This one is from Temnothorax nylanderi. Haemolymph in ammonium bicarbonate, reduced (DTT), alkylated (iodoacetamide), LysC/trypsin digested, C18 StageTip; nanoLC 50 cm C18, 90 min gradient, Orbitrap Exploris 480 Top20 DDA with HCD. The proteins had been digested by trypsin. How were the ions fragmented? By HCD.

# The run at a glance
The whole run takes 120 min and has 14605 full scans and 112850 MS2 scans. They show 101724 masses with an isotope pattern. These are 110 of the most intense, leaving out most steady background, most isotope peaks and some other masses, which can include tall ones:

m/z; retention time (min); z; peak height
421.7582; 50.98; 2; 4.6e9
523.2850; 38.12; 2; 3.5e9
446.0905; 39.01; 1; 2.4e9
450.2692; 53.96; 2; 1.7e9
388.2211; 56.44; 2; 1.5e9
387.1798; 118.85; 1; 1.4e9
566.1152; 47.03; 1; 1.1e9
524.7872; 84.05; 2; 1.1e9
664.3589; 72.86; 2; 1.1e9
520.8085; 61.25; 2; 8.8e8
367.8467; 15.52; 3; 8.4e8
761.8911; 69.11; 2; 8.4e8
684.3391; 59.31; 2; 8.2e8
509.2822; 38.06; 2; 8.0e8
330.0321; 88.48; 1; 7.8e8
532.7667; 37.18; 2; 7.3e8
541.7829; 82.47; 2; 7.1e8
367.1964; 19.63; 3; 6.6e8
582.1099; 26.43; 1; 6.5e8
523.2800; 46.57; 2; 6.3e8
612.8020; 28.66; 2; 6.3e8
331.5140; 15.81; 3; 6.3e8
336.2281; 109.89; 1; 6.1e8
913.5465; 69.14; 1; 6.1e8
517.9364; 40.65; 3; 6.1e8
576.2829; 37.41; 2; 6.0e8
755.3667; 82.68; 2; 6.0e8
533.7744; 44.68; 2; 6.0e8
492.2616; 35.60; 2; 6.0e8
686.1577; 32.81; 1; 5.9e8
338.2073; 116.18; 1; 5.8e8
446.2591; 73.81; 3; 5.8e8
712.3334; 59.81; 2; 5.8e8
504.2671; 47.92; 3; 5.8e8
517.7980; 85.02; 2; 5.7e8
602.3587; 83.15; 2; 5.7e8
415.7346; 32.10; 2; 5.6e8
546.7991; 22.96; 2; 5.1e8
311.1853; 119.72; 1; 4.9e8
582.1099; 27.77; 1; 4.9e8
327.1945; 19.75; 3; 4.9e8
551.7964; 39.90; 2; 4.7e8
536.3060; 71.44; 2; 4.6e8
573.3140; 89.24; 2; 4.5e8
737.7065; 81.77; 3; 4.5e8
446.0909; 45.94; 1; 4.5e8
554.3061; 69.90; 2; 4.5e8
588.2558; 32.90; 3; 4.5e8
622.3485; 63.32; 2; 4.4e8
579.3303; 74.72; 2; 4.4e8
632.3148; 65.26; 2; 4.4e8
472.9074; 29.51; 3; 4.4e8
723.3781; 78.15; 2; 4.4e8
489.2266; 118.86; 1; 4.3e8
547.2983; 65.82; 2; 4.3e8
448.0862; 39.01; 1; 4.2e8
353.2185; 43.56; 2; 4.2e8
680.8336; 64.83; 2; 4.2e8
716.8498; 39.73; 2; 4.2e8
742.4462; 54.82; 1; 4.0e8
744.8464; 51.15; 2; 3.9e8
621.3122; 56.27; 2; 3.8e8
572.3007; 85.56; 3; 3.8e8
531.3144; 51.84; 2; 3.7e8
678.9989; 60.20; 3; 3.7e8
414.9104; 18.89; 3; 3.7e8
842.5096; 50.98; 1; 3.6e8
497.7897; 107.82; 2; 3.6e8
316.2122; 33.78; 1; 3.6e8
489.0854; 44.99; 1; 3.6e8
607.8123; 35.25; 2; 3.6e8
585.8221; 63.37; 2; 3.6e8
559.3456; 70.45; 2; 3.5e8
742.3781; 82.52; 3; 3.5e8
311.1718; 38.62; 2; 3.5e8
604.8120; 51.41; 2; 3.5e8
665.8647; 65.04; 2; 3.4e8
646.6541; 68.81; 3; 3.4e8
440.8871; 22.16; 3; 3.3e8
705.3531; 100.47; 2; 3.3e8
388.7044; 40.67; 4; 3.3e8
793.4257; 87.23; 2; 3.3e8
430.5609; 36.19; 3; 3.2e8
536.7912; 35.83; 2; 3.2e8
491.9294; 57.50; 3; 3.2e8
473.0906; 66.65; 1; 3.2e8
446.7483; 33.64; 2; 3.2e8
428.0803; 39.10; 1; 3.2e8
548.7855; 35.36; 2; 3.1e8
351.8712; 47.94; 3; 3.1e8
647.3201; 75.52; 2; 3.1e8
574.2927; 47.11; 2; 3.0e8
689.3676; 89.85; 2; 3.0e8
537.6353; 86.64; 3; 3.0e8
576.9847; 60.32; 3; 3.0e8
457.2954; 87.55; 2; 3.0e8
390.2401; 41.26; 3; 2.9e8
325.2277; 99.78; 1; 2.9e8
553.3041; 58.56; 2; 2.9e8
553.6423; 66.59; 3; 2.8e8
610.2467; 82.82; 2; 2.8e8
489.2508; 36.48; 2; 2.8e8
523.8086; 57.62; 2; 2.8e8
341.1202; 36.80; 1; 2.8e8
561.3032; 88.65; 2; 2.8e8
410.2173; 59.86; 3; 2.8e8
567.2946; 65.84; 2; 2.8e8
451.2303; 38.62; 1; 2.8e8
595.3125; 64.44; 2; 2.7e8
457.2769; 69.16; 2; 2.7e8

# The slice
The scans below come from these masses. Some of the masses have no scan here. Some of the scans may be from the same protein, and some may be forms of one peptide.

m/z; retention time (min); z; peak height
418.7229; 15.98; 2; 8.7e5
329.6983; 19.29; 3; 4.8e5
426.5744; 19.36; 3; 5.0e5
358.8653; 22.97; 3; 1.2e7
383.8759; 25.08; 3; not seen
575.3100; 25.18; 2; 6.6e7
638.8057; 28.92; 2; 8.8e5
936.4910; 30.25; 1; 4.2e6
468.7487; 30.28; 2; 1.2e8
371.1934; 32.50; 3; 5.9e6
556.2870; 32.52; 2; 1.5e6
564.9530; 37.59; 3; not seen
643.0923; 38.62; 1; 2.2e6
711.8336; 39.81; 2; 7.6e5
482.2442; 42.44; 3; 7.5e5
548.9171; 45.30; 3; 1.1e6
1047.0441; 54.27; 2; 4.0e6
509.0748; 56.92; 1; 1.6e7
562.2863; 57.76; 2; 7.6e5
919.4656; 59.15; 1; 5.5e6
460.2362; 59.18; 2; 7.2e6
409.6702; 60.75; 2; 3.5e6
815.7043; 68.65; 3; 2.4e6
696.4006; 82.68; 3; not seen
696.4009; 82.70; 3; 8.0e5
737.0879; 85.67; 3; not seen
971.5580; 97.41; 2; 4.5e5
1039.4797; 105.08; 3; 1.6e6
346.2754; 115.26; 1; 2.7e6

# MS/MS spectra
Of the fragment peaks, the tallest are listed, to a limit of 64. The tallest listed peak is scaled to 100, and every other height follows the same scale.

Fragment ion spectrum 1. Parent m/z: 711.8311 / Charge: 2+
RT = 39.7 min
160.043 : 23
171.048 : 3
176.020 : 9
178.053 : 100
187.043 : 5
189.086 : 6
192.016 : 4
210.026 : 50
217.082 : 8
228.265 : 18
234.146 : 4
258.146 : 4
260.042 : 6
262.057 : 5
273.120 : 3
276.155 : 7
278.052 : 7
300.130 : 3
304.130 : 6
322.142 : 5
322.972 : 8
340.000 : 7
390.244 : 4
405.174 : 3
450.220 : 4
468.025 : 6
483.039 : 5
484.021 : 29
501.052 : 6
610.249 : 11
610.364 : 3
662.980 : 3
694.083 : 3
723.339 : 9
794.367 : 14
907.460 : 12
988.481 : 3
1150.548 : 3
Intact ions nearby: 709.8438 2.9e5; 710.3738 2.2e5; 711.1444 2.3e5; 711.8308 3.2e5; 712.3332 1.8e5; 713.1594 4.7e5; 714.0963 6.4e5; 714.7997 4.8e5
Shortlist:
1) SENGQLAIC[Carbamidomethyl]SESK: very high
Identified fragments:
ion	m/z
a(2)	189.086
b(2)	217.082
y(2)	234.146
y(4)	450.220
y(5)	610.249
y(6)	723.339
y(7)	794.367
y(8)	907.460

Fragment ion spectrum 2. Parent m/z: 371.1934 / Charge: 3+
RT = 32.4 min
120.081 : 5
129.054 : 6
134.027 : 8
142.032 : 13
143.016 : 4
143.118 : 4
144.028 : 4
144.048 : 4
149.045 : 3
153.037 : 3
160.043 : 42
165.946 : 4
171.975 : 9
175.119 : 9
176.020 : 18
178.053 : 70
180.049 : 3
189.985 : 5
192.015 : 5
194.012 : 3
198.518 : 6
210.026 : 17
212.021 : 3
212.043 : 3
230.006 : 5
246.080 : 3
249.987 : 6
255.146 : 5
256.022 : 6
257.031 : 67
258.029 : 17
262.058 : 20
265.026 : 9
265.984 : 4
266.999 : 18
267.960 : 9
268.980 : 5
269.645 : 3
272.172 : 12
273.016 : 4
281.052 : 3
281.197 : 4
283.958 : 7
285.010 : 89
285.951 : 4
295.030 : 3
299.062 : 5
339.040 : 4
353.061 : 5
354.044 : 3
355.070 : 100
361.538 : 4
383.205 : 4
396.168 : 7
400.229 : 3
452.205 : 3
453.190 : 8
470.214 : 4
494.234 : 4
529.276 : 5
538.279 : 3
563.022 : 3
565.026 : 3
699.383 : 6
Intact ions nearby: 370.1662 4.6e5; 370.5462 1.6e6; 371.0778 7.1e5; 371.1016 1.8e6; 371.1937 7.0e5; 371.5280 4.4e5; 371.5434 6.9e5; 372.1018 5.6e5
Shortlist:
1) QFHGIEQPR: high
Identified fragments:
ion	m/z
immonium F	120.081
y(1)	175.119
y(2)-NH3	255.146
y(2)	272.172
y(3)-NH3	383.205
b(3)-NH3	396.168
y(3)	400.229
b(4)-H2O	452.205
b(4)-NH3	453.190
b(4)	470.214
y(4)	529.276
y(6)	699.383

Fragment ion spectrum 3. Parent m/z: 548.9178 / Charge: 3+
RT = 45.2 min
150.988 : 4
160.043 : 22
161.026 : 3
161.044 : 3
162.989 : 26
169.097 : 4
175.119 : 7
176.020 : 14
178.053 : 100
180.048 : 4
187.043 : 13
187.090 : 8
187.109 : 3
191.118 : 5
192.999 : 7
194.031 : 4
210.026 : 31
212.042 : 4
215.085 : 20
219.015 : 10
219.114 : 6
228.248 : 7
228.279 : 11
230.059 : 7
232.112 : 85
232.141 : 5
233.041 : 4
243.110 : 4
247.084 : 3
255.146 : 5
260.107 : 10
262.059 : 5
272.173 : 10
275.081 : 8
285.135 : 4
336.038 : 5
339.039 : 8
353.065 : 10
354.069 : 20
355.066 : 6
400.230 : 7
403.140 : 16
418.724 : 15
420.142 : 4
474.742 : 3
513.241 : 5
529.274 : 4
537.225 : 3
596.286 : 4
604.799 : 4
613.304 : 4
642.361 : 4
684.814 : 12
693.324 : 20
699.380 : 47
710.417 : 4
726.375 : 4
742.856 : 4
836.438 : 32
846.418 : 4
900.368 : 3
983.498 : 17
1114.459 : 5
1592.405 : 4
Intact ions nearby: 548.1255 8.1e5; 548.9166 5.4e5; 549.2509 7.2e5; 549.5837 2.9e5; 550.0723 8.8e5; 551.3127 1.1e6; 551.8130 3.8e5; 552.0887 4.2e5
Against scan 2, this peptide measures about 533.17 Da heavier. The peaks in common include scan 2's y(1), y(2), y(3), y(4) and y(6).
Shortlist:
1) C[Carbamidomethyl]VC[Carbamidomethyl]NQFHGIEQPR: very high
Identified fragments:
ion	m/z
y(1)	175.119
a(2)	232.112
y(2)-NH3	255.146
b(2)	260.107
y(2)	272.173
y(3)	400.230
int C[Carbamidomethyl]NQ	403.140
y(7)^2	418.724
b(3)	420.142
y(4)	529.274
y(10)-NH3^2	604.799
y(10)^2	613.304
y(5)	642.361
y(11)-NH3^2	684.814
y(11)^2	693.324
y(6)	699.380
y(12)^2	742.856
y(7)	836.438
y(8)	983.498

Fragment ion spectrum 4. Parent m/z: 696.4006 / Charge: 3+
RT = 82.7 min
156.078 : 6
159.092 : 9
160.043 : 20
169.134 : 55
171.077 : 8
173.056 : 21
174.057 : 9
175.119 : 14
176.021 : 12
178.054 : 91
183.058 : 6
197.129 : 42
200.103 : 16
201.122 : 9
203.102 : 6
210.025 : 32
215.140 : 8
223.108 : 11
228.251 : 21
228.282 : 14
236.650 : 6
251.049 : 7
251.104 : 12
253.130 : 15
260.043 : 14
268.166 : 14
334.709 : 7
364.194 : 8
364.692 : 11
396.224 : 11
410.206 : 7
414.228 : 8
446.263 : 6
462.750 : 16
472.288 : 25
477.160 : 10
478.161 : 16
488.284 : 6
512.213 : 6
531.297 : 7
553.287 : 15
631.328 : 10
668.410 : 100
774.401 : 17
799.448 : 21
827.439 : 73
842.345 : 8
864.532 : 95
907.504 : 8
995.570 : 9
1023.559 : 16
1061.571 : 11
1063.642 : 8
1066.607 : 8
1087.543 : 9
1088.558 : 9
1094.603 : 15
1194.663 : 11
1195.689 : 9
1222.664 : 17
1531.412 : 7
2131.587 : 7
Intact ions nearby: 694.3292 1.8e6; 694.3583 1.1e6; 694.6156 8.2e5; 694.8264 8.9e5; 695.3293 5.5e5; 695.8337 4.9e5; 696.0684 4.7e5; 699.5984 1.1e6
Shortlist:
1) VDRPYPVPVAQPVPVPVTR at M+1: very high
Identified fragments:
ion	m/z
int PV-CO	169.134
y(1)	175.119
int PV	197.129
int AQ	200.103
int VT	201.122
y(4)^2	236.650
int PVA	268.166
y(6)^2	334.709
b(6)^2	364.692
int PVAQ	396.224
b(7)^2	414.228
b(8)^2	462.750
y(4)	472.288
y(9)-NH3^2	488.284
b(5)	631.328
y(6)	668.410
b(15)-NH3^2	799.448
b(7)	827.439
y(8)	864.532
a(9)	995.570
b(9)	1023.559
y(10)	1063.642
a(10)	1066.607
b(10)	1094.603
a(11)	1194.663
b(11)	1222.664

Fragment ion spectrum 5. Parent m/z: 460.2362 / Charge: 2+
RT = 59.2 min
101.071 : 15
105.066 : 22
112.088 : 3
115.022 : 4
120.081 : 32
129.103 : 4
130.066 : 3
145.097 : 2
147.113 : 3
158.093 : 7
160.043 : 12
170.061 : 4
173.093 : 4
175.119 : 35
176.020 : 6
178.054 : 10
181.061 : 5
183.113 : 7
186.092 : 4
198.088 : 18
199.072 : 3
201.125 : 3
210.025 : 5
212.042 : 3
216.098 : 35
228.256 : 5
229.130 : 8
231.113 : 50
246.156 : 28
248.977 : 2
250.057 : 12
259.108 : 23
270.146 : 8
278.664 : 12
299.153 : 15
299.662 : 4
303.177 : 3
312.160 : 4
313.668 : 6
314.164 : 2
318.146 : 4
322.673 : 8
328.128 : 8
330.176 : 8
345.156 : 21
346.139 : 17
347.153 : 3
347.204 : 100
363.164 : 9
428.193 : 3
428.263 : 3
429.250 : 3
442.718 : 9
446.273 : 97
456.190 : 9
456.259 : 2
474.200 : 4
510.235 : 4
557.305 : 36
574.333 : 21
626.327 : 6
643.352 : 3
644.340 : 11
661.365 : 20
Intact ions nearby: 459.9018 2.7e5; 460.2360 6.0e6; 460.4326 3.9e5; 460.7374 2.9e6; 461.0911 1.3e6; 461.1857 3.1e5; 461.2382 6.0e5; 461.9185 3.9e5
Shortlist:
1) [Gln->pyro-Glu]-QFSQVTAR: very high
Identified fragments:
ion	m/z
immonium Q	101.071
immonium R-NH3	112.088
immonium F	120.081
int TA-CO	145.097
y(1)-NH3	158.093
int TA	173.093
y(1)	175.119
int VT-H2O	183.113
int SQ-H2O	198.088
int VT	201.125
int SQ	216.098
y(2)-NH3	229.130
a(2)	231.113
y(2)	246.156
b(2)	259.108
y(5)-H2O^2	278.664
a(3)	318.146
y(6)-NH3^2	322.673
b(3)-H2O	328.128
y(3)-NH3	330.176
int FSQ-H2O	345.156
b(3)	346.139
y(3)	347.204
int FSQ	363.164
y(4)-H2O	428.263
y(4)-NH3	429.250
y(4)	446.273
b(4)-H2O	456.190
b(4)	474.200
y(5)-NH3	557.305
y(5)	574.333
y(6)-H2O	643.352
y(6)-NH3	644.340
y(6)	661.365

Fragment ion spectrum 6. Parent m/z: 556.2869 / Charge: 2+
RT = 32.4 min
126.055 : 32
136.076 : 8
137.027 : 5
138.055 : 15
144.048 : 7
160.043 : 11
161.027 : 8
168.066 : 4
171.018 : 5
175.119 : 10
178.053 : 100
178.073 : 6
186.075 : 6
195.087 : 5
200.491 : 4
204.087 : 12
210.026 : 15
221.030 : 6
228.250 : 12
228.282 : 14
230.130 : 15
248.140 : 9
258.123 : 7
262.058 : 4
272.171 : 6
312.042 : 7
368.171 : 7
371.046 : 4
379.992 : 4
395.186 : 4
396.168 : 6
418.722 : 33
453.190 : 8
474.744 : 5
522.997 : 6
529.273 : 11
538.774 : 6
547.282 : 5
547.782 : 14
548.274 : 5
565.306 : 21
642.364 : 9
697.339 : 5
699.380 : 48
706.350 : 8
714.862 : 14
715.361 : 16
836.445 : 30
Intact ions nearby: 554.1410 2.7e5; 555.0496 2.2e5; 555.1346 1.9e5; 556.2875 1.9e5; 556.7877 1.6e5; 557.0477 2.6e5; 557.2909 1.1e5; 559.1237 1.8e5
The same neutral mass as scan 2, at another charge and at about the same time. The peaks in common include that scan's y(1), y(2), y(4) and y(6).
Shortlist:
1) QFHGIEQPR: very high
Identified fragments:
ion	m/z
y(1)	175.119
a(2)	248.140
b(2)-H2O	258.123
y(2)	272.171
b(3)-H2O	395.186
b(3)-NH3	396.168
y(7)^2	418.722
b(4)-NH3	453.190
y(4)	529.273
p-H2O^2	547.282
p-NH3^2	547.782
y(5)	642.364
y(6)	699.380
y(7)	836.445

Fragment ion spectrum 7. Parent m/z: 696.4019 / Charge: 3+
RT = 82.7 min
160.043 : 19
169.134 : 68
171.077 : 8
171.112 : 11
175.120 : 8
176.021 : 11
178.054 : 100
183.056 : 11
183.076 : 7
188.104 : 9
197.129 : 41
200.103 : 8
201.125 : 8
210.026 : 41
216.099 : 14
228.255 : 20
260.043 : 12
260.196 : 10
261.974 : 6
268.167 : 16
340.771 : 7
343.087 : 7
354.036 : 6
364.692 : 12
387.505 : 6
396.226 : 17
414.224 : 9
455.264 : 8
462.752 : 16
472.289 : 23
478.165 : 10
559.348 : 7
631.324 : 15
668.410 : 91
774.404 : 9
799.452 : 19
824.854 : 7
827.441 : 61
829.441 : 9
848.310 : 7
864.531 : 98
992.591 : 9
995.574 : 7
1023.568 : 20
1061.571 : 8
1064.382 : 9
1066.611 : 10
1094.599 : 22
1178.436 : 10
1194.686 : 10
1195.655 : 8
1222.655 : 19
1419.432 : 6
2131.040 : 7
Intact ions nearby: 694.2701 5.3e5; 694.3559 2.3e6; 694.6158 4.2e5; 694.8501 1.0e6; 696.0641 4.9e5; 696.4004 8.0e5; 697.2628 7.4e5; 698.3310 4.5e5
Shortlist:
1) VDRPYPVPVAQPVPVPVTR at M+1: very high
Identified fragments:
ion	m/z
int PV-CO	169.134
int VA	171.112
y(1)	175.120
int PV	197.129
int AQ	200.103
int VT	201.125
int PVA	268.167
b(6)^2	364.692
int PVAQ	396.226
b(7)^2	414.224
y(4)-NH3	455.264
b(8)^2	462.752
y(4)	472.289
b(5)	631.324
y(6)	668.410
b(15)-NH3^2	799.452
b(7)	827.441
y(8)	864.531
y(9)	992.591
a(9)	995.574
b(9)	1023.568
a(10)	1066.611
b(10)	1094.599
b(11)	1222.655

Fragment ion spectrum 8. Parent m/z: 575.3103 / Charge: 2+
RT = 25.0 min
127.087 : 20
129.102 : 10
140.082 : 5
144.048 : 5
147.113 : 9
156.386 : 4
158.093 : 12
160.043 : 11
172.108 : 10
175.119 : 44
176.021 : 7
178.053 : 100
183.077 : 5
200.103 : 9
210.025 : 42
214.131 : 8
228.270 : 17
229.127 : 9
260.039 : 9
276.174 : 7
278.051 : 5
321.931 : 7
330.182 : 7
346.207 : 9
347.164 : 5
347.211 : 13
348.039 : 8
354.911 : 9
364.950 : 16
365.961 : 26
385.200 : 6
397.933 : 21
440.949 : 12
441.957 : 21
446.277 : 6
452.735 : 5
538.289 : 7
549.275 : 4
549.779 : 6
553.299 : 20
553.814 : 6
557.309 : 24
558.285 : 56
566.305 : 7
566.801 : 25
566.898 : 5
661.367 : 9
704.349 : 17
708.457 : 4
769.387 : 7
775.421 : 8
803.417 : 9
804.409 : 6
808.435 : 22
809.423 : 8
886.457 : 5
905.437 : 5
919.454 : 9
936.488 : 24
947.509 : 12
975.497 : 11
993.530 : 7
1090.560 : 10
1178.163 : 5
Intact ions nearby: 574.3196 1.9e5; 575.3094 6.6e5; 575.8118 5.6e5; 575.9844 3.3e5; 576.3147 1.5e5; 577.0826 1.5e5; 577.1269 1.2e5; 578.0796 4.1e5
Relative to scan 5, this peptide measures about 230.15 Da heavier. Shared peaks include scan 5's y(1), y(4) and y(6). Moved by the same mass: that scan's b(4) to 704.349 (b(5) here).
Shortlist:
1) [Carbamidomethyl]-RQFSQVTAR: high
Identified fragments:
ion	m/z
y(1)-NH3	158.093
y(1)	175.119
b(1)	214.131
y(2)-NH3	229.127
y(3)-NH3	330.182
y(4)	446.277
b(7)^2	452.735
y(5)-NH3	557.309
b(4)-H2O	558.285
p-H2O^2	566.305
p-NH3^2	566.801
y(6)	661.367
b(5)	704.349
a(6)	775.421
b(6)	803.417
y(7)	808.435
b(7)-H2O	886.457
y(8)-NH3	919.454
y(8)	936.488
a(8)	947.509
b(8)	975.497

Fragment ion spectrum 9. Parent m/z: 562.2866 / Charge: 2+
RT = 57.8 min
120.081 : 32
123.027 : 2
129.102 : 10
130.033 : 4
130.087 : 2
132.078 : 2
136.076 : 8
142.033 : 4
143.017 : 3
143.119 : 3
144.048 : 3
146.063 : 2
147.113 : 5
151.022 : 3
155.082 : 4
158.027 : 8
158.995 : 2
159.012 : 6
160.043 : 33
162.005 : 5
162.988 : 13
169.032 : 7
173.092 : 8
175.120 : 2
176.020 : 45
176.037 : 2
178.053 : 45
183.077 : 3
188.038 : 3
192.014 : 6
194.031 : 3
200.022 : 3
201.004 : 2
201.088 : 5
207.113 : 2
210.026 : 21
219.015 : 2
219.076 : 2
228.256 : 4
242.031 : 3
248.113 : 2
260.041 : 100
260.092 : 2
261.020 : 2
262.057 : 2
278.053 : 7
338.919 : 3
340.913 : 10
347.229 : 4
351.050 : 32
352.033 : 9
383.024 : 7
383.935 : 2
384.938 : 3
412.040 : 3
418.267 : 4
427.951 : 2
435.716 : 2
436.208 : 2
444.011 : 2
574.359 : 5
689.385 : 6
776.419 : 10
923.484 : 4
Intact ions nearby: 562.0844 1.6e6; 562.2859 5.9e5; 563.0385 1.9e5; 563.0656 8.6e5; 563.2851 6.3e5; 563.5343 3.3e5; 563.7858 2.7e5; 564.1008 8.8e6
Shortlist:
1) EAFSDGVASIK: very high
Identified fragments:
ion	m/z
immonium F	120.081
y(1)-H2O	129.102
y(1)-NH3	130.087
y(1)	147.113
a(2)	173.092
b(2)-H2O	183.077
b(2)	201.088
y(3)	347.229
y(4)	418.267
y(6)	574.359
y(7)	689.385
y(8)	776.419
y(9)	923.484

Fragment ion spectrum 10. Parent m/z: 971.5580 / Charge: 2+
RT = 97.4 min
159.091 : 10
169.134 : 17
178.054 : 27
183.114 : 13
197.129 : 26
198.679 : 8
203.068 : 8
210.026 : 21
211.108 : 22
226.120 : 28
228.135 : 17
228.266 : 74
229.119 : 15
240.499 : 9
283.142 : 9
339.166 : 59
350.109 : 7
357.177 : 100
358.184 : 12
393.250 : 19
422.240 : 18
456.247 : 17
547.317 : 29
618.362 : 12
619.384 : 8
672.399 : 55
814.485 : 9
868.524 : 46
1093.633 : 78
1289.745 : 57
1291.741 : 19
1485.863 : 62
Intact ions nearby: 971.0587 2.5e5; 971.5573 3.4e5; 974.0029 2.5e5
Shortlist:
1) EVQVPVPVPQPVPVEVTK at M+1: high
Identified fragments:
ion	m/z
int VP-CO	169.134
int VP	197.129
b(2)-H2O	211.108
int PQ	226.120
int VQ	228.135
b(2)	229.119
b(3)-H2O	339.166
b(3)	357.177
int VPVP	393.250
int PVPQ	422.240
b(4)	456.247
y(10)^2	547.317
int PVPVPQ	618.362
y(6)	672.399
y(8)	868.524
y(10)	1093.633
y(12)	1289.745
y(14)	1485.863

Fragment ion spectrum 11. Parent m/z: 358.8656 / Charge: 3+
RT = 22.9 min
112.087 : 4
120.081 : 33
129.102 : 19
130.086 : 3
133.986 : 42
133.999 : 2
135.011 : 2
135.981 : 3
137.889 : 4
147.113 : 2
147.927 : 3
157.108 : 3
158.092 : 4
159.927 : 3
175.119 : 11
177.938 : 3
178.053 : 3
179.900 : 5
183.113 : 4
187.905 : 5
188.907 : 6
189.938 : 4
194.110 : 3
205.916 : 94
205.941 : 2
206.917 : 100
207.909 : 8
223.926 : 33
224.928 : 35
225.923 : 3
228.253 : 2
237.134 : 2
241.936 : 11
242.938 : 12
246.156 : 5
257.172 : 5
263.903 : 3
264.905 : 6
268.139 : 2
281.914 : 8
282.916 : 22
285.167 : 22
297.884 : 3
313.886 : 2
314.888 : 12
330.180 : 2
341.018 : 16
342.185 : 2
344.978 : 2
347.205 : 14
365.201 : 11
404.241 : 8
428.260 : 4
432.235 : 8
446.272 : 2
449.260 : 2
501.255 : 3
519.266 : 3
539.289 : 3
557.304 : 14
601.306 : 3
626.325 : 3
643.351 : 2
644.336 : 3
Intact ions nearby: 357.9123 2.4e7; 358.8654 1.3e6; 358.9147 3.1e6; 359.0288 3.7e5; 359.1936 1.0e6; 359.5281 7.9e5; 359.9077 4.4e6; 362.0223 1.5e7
Relative to scan 5, this peptide measures about 155.12 Da heavier. Shared peaks include scan 5's y(1), y(2), y(3) and y(4). Moved by the same mass: that scan's b(3) to 501.255 (b(4) here).
Shortlist:
1) RQFS[Dehydrated]QVTAR: high
Identified fragments:
ion	m/z
immonium R-NH3	112.087
immonium F	120.081
y(1)-H2O	157.108
y(1)-NH3	158.092
y(1)	175.119
y(2)	246.156
a(2)	257.172
b(2)-NH3	268.139
b(2)	285.167
y(3)-NH3	330.180
y(3)	347.205
a(3)	404.241
y(4)-H2O	428.260
b(3)	432.235
y(4)	446.272
b(4)	501.255
y(5)-NH3	557.304
y(6)-NH3	626.325
y(6)	643.351

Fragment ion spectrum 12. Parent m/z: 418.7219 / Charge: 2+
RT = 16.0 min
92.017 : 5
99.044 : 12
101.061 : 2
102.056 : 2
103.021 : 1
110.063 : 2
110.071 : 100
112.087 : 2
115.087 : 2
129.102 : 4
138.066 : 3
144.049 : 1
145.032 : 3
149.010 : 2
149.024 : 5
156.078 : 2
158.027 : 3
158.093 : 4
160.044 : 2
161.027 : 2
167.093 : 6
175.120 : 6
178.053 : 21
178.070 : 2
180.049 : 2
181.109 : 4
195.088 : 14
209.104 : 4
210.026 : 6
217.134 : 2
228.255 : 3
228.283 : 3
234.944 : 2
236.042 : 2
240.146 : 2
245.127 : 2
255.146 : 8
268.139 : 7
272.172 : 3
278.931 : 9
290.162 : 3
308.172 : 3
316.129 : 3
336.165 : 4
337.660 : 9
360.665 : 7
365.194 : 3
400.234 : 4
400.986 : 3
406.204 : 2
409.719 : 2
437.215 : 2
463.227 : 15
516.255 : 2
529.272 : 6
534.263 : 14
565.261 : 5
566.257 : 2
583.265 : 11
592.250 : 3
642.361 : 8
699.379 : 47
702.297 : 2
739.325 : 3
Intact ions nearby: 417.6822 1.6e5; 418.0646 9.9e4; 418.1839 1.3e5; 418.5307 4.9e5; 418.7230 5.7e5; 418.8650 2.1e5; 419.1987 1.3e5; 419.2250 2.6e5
Against scan 2, the neutral mass is about 275.13 Da lighter. Shared peaks include that scan's y(1), y(2), y(3), y(4) and y(6). Moved by the same mass: scan 2's b(4) to 195.088 (b(2) here).
Shortlist:
1) HGIEQPR: very high
Identified fragments:
ion	m/z
immonium E	102.056
immonium H	110.071
immonium R-NH3	112.087
y(1)-NH3	158.093
a(2)	167.093
y(1)	175.120
b(2)	195.088
y(2)-NH3	255.146
y(2)	272.172
b(3)-H2O	290.162
b(3)	308.172
y(3)	400.234
p-H2O^2	409.719
b(4)	437.215
y(4)	529.272
y(5)	642.361
y(6)	699.379

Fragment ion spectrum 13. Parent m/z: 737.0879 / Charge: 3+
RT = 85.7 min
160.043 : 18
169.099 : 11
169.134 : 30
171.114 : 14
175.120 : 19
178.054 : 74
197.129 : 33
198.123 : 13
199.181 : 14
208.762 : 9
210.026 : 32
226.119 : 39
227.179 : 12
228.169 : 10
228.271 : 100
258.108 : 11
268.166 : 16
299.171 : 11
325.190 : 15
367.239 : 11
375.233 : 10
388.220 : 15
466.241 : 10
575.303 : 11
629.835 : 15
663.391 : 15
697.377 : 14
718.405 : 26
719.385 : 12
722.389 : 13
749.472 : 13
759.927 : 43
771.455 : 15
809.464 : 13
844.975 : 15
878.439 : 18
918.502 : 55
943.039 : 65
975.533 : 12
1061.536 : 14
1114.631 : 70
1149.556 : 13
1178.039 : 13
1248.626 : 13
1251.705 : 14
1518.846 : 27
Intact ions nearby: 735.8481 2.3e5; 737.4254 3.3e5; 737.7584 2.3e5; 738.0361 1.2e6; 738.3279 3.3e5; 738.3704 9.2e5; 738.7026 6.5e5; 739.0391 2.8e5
Shortlist:
1) VPQPVAVPVAHPVPVPYSVTR: very high
Identified fragments:
ion	m/z
a(2)	169.134
int VA	171.114
y(1)	175.120
b(2)	197.129
int PQ-CO	198.123
int PQ	226.119
int PVA	268.166
b(3)	325.190
y(3)	375.233
y(6)	722.389
y(14)^2	759.927
b(8)-NH3	771.455
y(15)^2	809.464
y(16)^2	844.975
y(8)	918.502
y(18)^2	943.039
y(10)	1114.631
y(11)	1251.705
y(14)	1518.846

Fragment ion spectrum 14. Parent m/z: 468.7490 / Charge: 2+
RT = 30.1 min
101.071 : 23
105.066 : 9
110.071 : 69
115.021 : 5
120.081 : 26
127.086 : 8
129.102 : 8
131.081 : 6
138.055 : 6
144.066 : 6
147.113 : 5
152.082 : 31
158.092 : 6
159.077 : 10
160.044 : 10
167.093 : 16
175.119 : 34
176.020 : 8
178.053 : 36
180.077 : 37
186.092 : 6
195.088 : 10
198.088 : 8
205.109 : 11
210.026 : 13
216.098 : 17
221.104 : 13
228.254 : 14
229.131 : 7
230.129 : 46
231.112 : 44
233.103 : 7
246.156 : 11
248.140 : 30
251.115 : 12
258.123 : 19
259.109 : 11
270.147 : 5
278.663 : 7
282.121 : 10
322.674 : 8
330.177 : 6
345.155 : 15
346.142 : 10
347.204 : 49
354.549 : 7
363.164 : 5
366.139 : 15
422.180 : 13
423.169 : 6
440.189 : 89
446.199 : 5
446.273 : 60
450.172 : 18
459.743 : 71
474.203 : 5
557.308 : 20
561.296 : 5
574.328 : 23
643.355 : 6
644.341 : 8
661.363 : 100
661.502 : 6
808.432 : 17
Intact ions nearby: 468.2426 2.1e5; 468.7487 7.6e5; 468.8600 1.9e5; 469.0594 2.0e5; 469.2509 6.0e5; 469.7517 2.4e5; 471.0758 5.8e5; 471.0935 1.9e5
Relative to scan 5, the neutral mass is about 17.03 Da heavier. Shared peaks include scan 5's y(1), y(2), y(3), y(4), y(5) and y(6). Shifted by that mass: that scan's b(3) to 363.164.
Shortlist:
1) QFSQVTAR: very high
Identified fragments:
ion	m/z
a(1)	101.071
immonium F	120.081
y(1)-NH3	158.092
y(1)	175.119
int SQ-H2O	198.088
int SQ	216.098
y(2)-NH3	229.131
y(2)	246.156
a(2)	248.140
b(2)-H2O	258.123
b(2)-NH3	259.109
y(5)-H2O^2	278.663
y(6)-NH3^2	322.674
y(3)-NH3	330.177
b(3)-H2O	345.155
b(3)-NH3	346.142
y(3)	347.204
b(3)	363.164
y(4)	446.273
p-H2O^2	459.743
b(4)-NH3	474.203
y(5)-NH3	557.308
y(5)	574.328
y(6)-H2O	643.355
y(6)-NH3	644.341
y(6)	661.363
y(7)	808.432

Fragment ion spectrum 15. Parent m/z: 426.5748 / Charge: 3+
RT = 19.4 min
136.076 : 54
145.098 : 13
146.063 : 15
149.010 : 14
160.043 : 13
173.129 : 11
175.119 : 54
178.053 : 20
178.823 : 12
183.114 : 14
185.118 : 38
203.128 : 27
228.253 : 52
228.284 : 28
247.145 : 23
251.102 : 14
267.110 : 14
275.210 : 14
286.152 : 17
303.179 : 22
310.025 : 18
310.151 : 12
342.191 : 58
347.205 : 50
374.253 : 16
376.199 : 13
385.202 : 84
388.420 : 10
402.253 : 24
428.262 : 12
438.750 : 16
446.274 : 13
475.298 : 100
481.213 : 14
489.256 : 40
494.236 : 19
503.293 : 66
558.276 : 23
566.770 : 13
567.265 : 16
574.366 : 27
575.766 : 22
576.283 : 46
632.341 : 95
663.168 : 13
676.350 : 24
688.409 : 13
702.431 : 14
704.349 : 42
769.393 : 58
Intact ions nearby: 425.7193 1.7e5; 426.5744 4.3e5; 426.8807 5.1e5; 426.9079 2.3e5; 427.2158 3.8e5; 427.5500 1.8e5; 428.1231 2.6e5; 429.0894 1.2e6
Shortlist:
1) [Carbamidomethyl]-RQFSQVTARK: low
Identified fragments:
ion	m/z
b(2)	342.191
y(3)	374.253
int VTAR	428.262
y(4)	475.298
b(3)	489.256
b(4)-H2O	558.276
y(5)	574.366
b(4)	576.283
a(5)	676.350
y(6)	702.431
b(5)	704.349

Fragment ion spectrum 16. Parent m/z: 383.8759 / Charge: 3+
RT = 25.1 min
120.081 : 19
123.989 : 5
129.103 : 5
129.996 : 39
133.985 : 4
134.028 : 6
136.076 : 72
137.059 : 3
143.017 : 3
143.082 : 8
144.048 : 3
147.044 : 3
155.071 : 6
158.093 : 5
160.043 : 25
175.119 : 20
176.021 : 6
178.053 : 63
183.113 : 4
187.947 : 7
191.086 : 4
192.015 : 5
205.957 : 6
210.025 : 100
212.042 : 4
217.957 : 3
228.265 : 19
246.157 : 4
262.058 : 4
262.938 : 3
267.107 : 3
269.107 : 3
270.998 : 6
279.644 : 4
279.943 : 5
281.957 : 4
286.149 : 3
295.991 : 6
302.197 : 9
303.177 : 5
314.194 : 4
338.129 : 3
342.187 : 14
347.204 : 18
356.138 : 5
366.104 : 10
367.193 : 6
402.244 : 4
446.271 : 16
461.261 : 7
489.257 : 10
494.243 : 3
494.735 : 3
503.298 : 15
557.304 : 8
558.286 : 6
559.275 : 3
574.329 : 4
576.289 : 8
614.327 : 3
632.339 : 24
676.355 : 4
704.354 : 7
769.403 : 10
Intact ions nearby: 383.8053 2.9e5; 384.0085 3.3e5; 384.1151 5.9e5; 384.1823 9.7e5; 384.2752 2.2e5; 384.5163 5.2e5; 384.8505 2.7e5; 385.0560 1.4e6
The same neutral mass as scan 8, at another charge and at about the same time. The peaks in common include scan 8's b(5), y(1) and y(4).
Shortlist:
1) [Carbamidomethyl]-RQFSQVTAR: low
Identified fragments:
ion	m/z
immonium F	120.081
y(1)-NH3	158.093
y(1)	175.119
y(2)	246.157
b(4)-H2O^2	279.644
a(2)	314.194
b(2)	342.187
y(3)	347.204
y(4)	446.271
a(3)	461.261
b(3)	489.257
y(5)-NH3	557.304
b(4)-H2O	558.286
y(5)	574.329
b(4)	576.289
a(5)	676.355
b(5)	704.354

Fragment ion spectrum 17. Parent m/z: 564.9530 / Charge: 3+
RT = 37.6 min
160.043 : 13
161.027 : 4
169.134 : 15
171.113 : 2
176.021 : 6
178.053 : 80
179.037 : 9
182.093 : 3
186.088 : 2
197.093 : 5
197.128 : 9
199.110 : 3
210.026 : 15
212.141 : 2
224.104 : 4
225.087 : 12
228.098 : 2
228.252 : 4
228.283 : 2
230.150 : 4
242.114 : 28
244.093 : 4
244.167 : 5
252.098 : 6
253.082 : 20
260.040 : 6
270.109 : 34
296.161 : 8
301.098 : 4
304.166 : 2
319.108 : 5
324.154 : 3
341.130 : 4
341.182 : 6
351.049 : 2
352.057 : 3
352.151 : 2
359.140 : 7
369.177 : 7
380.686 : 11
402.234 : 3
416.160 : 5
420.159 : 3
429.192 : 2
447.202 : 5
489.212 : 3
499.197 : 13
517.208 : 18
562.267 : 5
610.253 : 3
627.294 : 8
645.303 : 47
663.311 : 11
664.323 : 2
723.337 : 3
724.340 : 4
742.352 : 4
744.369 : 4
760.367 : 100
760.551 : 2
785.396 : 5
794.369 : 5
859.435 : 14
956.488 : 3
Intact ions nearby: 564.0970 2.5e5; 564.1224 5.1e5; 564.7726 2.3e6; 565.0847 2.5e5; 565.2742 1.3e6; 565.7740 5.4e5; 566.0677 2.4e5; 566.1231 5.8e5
Shortlist:
1) LRSENGQLAIC[Carbamidomethyl]SESK at M+1: moderate
Identified fragments:
ion	m/z
y(5)	610.253
y(6)	723.337
y(6) 13C	724.340
b(7)	785.396
y(7)	794.369

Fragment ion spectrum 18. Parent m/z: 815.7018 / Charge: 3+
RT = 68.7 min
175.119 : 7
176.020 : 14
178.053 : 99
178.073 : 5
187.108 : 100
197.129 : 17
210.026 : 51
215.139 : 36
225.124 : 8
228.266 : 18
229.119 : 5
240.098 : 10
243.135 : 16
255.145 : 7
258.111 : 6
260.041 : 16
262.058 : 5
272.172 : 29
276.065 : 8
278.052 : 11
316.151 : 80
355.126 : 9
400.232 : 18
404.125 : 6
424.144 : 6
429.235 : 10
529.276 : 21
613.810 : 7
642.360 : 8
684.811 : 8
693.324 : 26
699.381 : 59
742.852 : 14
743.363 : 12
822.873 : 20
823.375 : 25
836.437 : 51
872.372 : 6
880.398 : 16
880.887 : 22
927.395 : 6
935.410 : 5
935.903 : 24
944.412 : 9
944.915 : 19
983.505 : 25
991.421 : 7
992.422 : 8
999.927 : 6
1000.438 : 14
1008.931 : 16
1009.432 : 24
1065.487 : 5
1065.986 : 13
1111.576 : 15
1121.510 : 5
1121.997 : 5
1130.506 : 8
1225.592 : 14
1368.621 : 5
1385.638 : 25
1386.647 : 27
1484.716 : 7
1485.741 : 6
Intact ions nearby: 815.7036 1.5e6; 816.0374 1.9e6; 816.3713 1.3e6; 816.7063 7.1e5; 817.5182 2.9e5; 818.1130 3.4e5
Compared with scan 3, the neutral mass is about 800.35 Da heavier. The peaks in common include scan 3's y(3), y(4), y(5), y(6), y(7), y(8), y(11)^2 and y(12)^2.
Shortlist:
1) SVEIEQDC[Carbamidomethyl]VC[Carbamidomethyl]NQFHGIEQPR: very high
Identified fragments:
ion	m/z
y(1)	175.119
b(2)	187.108
int EI-CO	215.139
int EI-H2O	225.124
int VE	229.119
int EQ-H2O	240.098
int EI	243.135
y(2)-NH3	255.145
int EQ	258.111
y(2)	272.172
int DC[Carbamidomethyl]	276.065
b(3)	316.151
y(3)	400.232
int QDC[Carbamidomethyl]	404.125
b(4)	429.235
y(4)	529.276
y(5)	642.360
y(11)-NH3^2	684.811
y(11)^2	693.324
y(6)	699.381
y(12)^2	742.852
y(13)^2	822.873
y(13)^2 13C	823.375
y(7)	836.437
y(14)^2	880.398
y(15)-H2O^2	935.410
y(15)-NH3^2	935.903
y(15)^2	944.412
y(15)^2 13C	944.915
y(8)	983.505
y(16)-H2O^2	999.927
y(16)-NH3^2	1000.438
y(16)^2	1008.931
y(16)^2 13C	1009.432
y(17)^2	1065.487
y(17)^2 13C	1065.986
y(9)	1111.576
y(10)	1225.592
y(11)-NH3	1368.621
y(11)	1385.638
y(11) 13C	1386.647
y(12)	1484.716

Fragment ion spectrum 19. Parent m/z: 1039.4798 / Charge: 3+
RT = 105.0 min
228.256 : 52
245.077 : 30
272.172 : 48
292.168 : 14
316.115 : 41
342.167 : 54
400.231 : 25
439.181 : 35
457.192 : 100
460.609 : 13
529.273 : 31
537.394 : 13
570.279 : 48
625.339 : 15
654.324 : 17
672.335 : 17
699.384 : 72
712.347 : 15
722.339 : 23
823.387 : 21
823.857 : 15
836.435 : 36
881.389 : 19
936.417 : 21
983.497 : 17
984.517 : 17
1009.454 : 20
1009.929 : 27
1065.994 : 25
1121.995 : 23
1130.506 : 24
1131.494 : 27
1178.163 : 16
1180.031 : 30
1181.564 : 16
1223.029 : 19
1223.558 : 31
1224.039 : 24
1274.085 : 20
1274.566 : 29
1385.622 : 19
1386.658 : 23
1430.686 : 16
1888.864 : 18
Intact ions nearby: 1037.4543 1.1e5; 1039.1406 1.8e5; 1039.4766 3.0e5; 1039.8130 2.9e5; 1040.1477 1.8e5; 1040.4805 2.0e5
Relative to scan 18, this peptide measures about 671.33 Da heavier. The peaks in common include that scan's y(2), y(3), y(4), y(6), y(7), y(8) and y(11).
Shortlist:
1) IVEDLTSVEIEQ[Deamidated]DC[Carbamidomethyl]VC[Carbamidomethyl]NQFHGIEQPR: low
2) IVEDLTSVEIEQDC[Carbamidomethyl]VC[Carbamidomethyl]N[Deamidated]QFHGIEQPR: very low
3) IVEDLTSVEIEQDC[Carbamidomethyl]VC[Carbamidomethyl]NQ[Deamidated]FHGIEQPR: very low
Too few site-determining ions to place the modification firmly.
Identified fragments under the best match:
ion	m/z
y(2)	272.172
y(3)	400.231
y(4)	529.273
y(5)-NH3	625.339
y(6)	699.384
y(7)	836.435
y(8)	983.497
y(18)-NH3^2	1121.995
y(18)^2	1130.506
y(19)^2	1180.031
y(20)^2	1223.558
y(21)^2	1274.085
y(11)	1385.622

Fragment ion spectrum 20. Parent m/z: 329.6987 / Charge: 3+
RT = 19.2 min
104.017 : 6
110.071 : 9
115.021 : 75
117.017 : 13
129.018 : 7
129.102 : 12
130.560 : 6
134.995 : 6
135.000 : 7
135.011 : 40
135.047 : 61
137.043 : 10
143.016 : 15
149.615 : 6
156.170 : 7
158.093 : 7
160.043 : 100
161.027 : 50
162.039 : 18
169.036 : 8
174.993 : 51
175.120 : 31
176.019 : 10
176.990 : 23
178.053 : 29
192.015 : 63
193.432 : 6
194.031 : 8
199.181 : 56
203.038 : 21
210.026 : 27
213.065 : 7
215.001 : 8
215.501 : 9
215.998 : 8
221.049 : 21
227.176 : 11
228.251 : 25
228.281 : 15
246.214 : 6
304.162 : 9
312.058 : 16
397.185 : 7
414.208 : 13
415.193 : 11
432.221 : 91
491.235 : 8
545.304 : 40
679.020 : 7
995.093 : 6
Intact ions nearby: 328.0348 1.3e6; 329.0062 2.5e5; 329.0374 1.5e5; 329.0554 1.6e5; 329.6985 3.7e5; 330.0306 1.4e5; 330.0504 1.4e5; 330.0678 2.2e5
Shortlist: no peptide assigned

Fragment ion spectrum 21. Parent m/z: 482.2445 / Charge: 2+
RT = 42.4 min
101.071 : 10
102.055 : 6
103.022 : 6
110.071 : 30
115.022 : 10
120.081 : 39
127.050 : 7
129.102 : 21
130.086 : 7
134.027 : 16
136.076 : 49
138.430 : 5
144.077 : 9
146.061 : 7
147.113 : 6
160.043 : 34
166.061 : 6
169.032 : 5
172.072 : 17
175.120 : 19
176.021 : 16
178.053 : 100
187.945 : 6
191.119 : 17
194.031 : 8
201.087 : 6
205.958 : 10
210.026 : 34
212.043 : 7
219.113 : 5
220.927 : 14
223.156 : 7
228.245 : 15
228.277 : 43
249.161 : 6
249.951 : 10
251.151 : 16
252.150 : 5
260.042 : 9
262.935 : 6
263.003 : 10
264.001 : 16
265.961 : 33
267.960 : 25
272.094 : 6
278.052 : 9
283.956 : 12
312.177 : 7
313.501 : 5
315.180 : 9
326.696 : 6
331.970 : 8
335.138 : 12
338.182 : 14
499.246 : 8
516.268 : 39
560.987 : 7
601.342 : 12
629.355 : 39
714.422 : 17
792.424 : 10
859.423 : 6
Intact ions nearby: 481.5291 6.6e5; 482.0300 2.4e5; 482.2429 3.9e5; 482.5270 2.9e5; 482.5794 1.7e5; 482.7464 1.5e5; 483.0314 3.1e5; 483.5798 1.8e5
Shortlist:
1) NGYLGFHR: moderate
Identified fragments:
ion	m/z
immonium H	110.071
immonium F	120.081
immonium Y	136.076
a(2)	144.077
b(2)	172.072
y(1)	175.120
y(2)	312.177
y(5)^2	315.180
b(3)	335.138
y(4)-NH3	499.246
y(4)	516.268
y(5)	629.355
y(6)	792.424

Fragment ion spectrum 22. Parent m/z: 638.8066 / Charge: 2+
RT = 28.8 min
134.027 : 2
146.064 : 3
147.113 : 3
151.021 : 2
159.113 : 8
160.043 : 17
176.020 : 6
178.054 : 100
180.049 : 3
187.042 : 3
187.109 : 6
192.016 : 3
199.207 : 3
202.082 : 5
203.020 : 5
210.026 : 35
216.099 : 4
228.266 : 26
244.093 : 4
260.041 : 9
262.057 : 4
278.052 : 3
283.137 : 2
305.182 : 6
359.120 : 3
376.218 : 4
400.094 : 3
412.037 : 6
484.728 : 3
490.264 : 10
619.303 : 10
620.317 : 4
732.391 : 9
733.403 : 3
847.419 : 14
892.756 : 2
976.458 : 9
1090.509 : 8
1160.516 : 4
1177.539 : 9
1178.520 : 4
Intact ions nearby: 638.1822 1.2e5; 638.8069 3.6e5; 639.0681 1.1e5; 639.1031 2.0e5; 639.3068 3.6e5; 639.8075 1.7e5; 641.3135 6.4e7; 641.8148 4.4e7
Shortlist:
1) VSNEDLENAGTK: very high
Identified fragments:
ion	m/z
y(1)	147.113
a(2)	159.113
b(2)	187.109
b(3)-H2O	283.137
y(3)	305.182
int NED	359.120
y(4)	376.218
y(5)	490.264
y(6)	619.303
y(7)	732.391
y(8)	847.419
y(9)	976.458
y(10)	1090.509
y(11)-NH3	1160.516
y(11)	1177.539

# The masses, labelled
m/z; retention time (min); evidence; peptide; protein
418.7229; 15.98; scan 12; HGIEQPR; Apolipophorins (A0A4S2KSG0)
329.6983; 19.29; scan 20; unlabelled; -
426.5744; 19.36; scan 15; [Carbamidomethyl]-RQFSQVTARK (uncertain); Apolipophorins (A0A4S2KSG0), if the peptide is right
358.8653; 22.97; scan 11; RQFS[Dehydrated]QVTAR; Apolipophorins (A0A4S2KSG0)
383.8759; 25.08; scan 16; [Carbamidomethyl]-RQFSQVTAR (uncertain); Apolipophorins (A0A4S2KSG0), if the peptide is right
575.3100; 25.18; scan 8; [Carbamidomethyl]-RQFSQVTAR; Apolipophorins (A0A4S2KSG0)
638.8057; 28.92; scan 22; VSNEDLENAGTK; Asparagine synthetase [glutamine-hydrolyzing] (A0A6J1PF92)
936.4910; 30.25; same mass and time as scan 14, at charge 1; QFSQVTAR; Apolipophorins (A0A4S2KSG0)
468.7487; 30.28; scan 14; QFSQVTAR; Apolipophorins (A0A4S2KSG0)
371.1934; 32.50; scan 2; QFHGIEQPR; Apolipophorins (A0A4S2KSG0)
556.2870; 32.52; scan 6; QFHGIEQPR; Apolipophorins (A0A4S2KSG0)
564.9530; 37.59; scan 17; LRSENGQLAIC[Carbamidomethyl]SESK at M+1 (uncertain); Asparagine synthetase [glutamine-hydrolyzing] (A0A6J1PF92), if the peptide is right
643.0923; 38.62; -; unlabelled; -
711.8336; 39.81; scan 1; SENGQLAIC[Carbamidomethyl]SESK; Asparagine synthetase [glutamine-hydrolyzing] (A0A6J1PF92)
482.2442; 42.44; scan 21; NGYLGFHR (uncertain); Asparagine synthetase [glutamine-hydrolyzing] (A0A6J1PF92), if the peptide is right
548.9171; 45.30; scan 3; C[Carbamidomethyl]VC[Carbamidomethyl]NQFHGIEQPR; Apolipophorins (A0A4S2KSG0)
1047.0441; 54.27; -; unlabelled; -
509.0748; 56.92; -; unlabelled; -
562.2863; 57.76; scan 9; EAFSDGVASIK; Asparagine synthetase [glutamine-hydrolyzing] (A0A6J1PF92)
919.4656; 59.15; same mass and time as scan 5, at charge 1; [Gln->pyro-Glu]-QFSQVTAR; Apolipophorins (A0A4S2KSG0)
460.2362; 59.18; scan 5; [Gln->pyro-Glu]-QFSQVTAR; Apolipophorins (A0A4S2KSG0)
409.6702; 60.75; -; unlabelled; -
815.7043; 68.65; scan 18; SVEIEQDC[Carbamidomethyl]VC[Carbamidomethyl]NQFHGIEQPR; Apolipophorins (A0A4S2KSG0)
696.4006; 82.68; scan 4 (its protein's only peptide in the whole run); VDRPYPVPVAQPVPVPVTR at M+1; Uncharacterized protein LOC112451707 (A0A6J1PDD9) (rests on one peptide)
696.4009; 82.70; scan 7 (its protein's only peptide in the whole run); VDRPYPVPVAQPVPVPVTR at M+1; Uncharacterized protein LOC112451707 (A0A6J1PDD9) (rests on one peptide)
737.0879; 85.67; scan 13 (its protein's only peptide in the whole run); VPQPVAVPVAHPVPVPYSVTR; Uncharacterized protein LOC112451707 (A0A6J1PDD9) (rests on one peptide)
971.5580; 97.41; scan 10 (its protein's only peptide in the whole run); EVQVPVPVPQPVPVEVTK at M+1; Uncharacterized protein LOC112451707 (A0A6J1PDD9) (rests on one peptide)
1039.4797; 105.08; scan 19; IVEDLTSVEIEQ[Deamidated]DC[Carbamidomethyl]VC[Carbamidomethyl]NQFHGIEQPR (site uncertain); Apolipophorins (A0A4S2KSG0)
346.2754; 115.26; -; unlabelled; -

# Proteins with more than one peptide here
- Scans 1, 9 and 22: 3 peptides of Asparagine synthetase [glutamine-hydrolyzing] (LOC112452311, A0A6J1PF92, Temnothorax curvispinosus). These scans cover residues 151-163, 465-475 and 490-501 of its 564 residues. Scans 17 and 21 may belong here too.
- Scans 2, 3, 5, 6, 8, 11, 12, 14, 18 and 19: 7 peptides of Apolipophorins (DBV15_00558, A0A4S2KSG0, Temnothorax longispinosus). These scans cover residues 3380-3388 and 3390-3415 of its 3437 residues. Scans 15 and 16 may belong here too.
- Scans 4, 7, 10 and 13: 3 peptides of Uncharacterized protein LOC112451707 (LOC112451707, A0A6J1PDD9, Temnothorax curvispinosus). These scans cover residues 194-211, 223-241 and 263-283 of its 417 residues.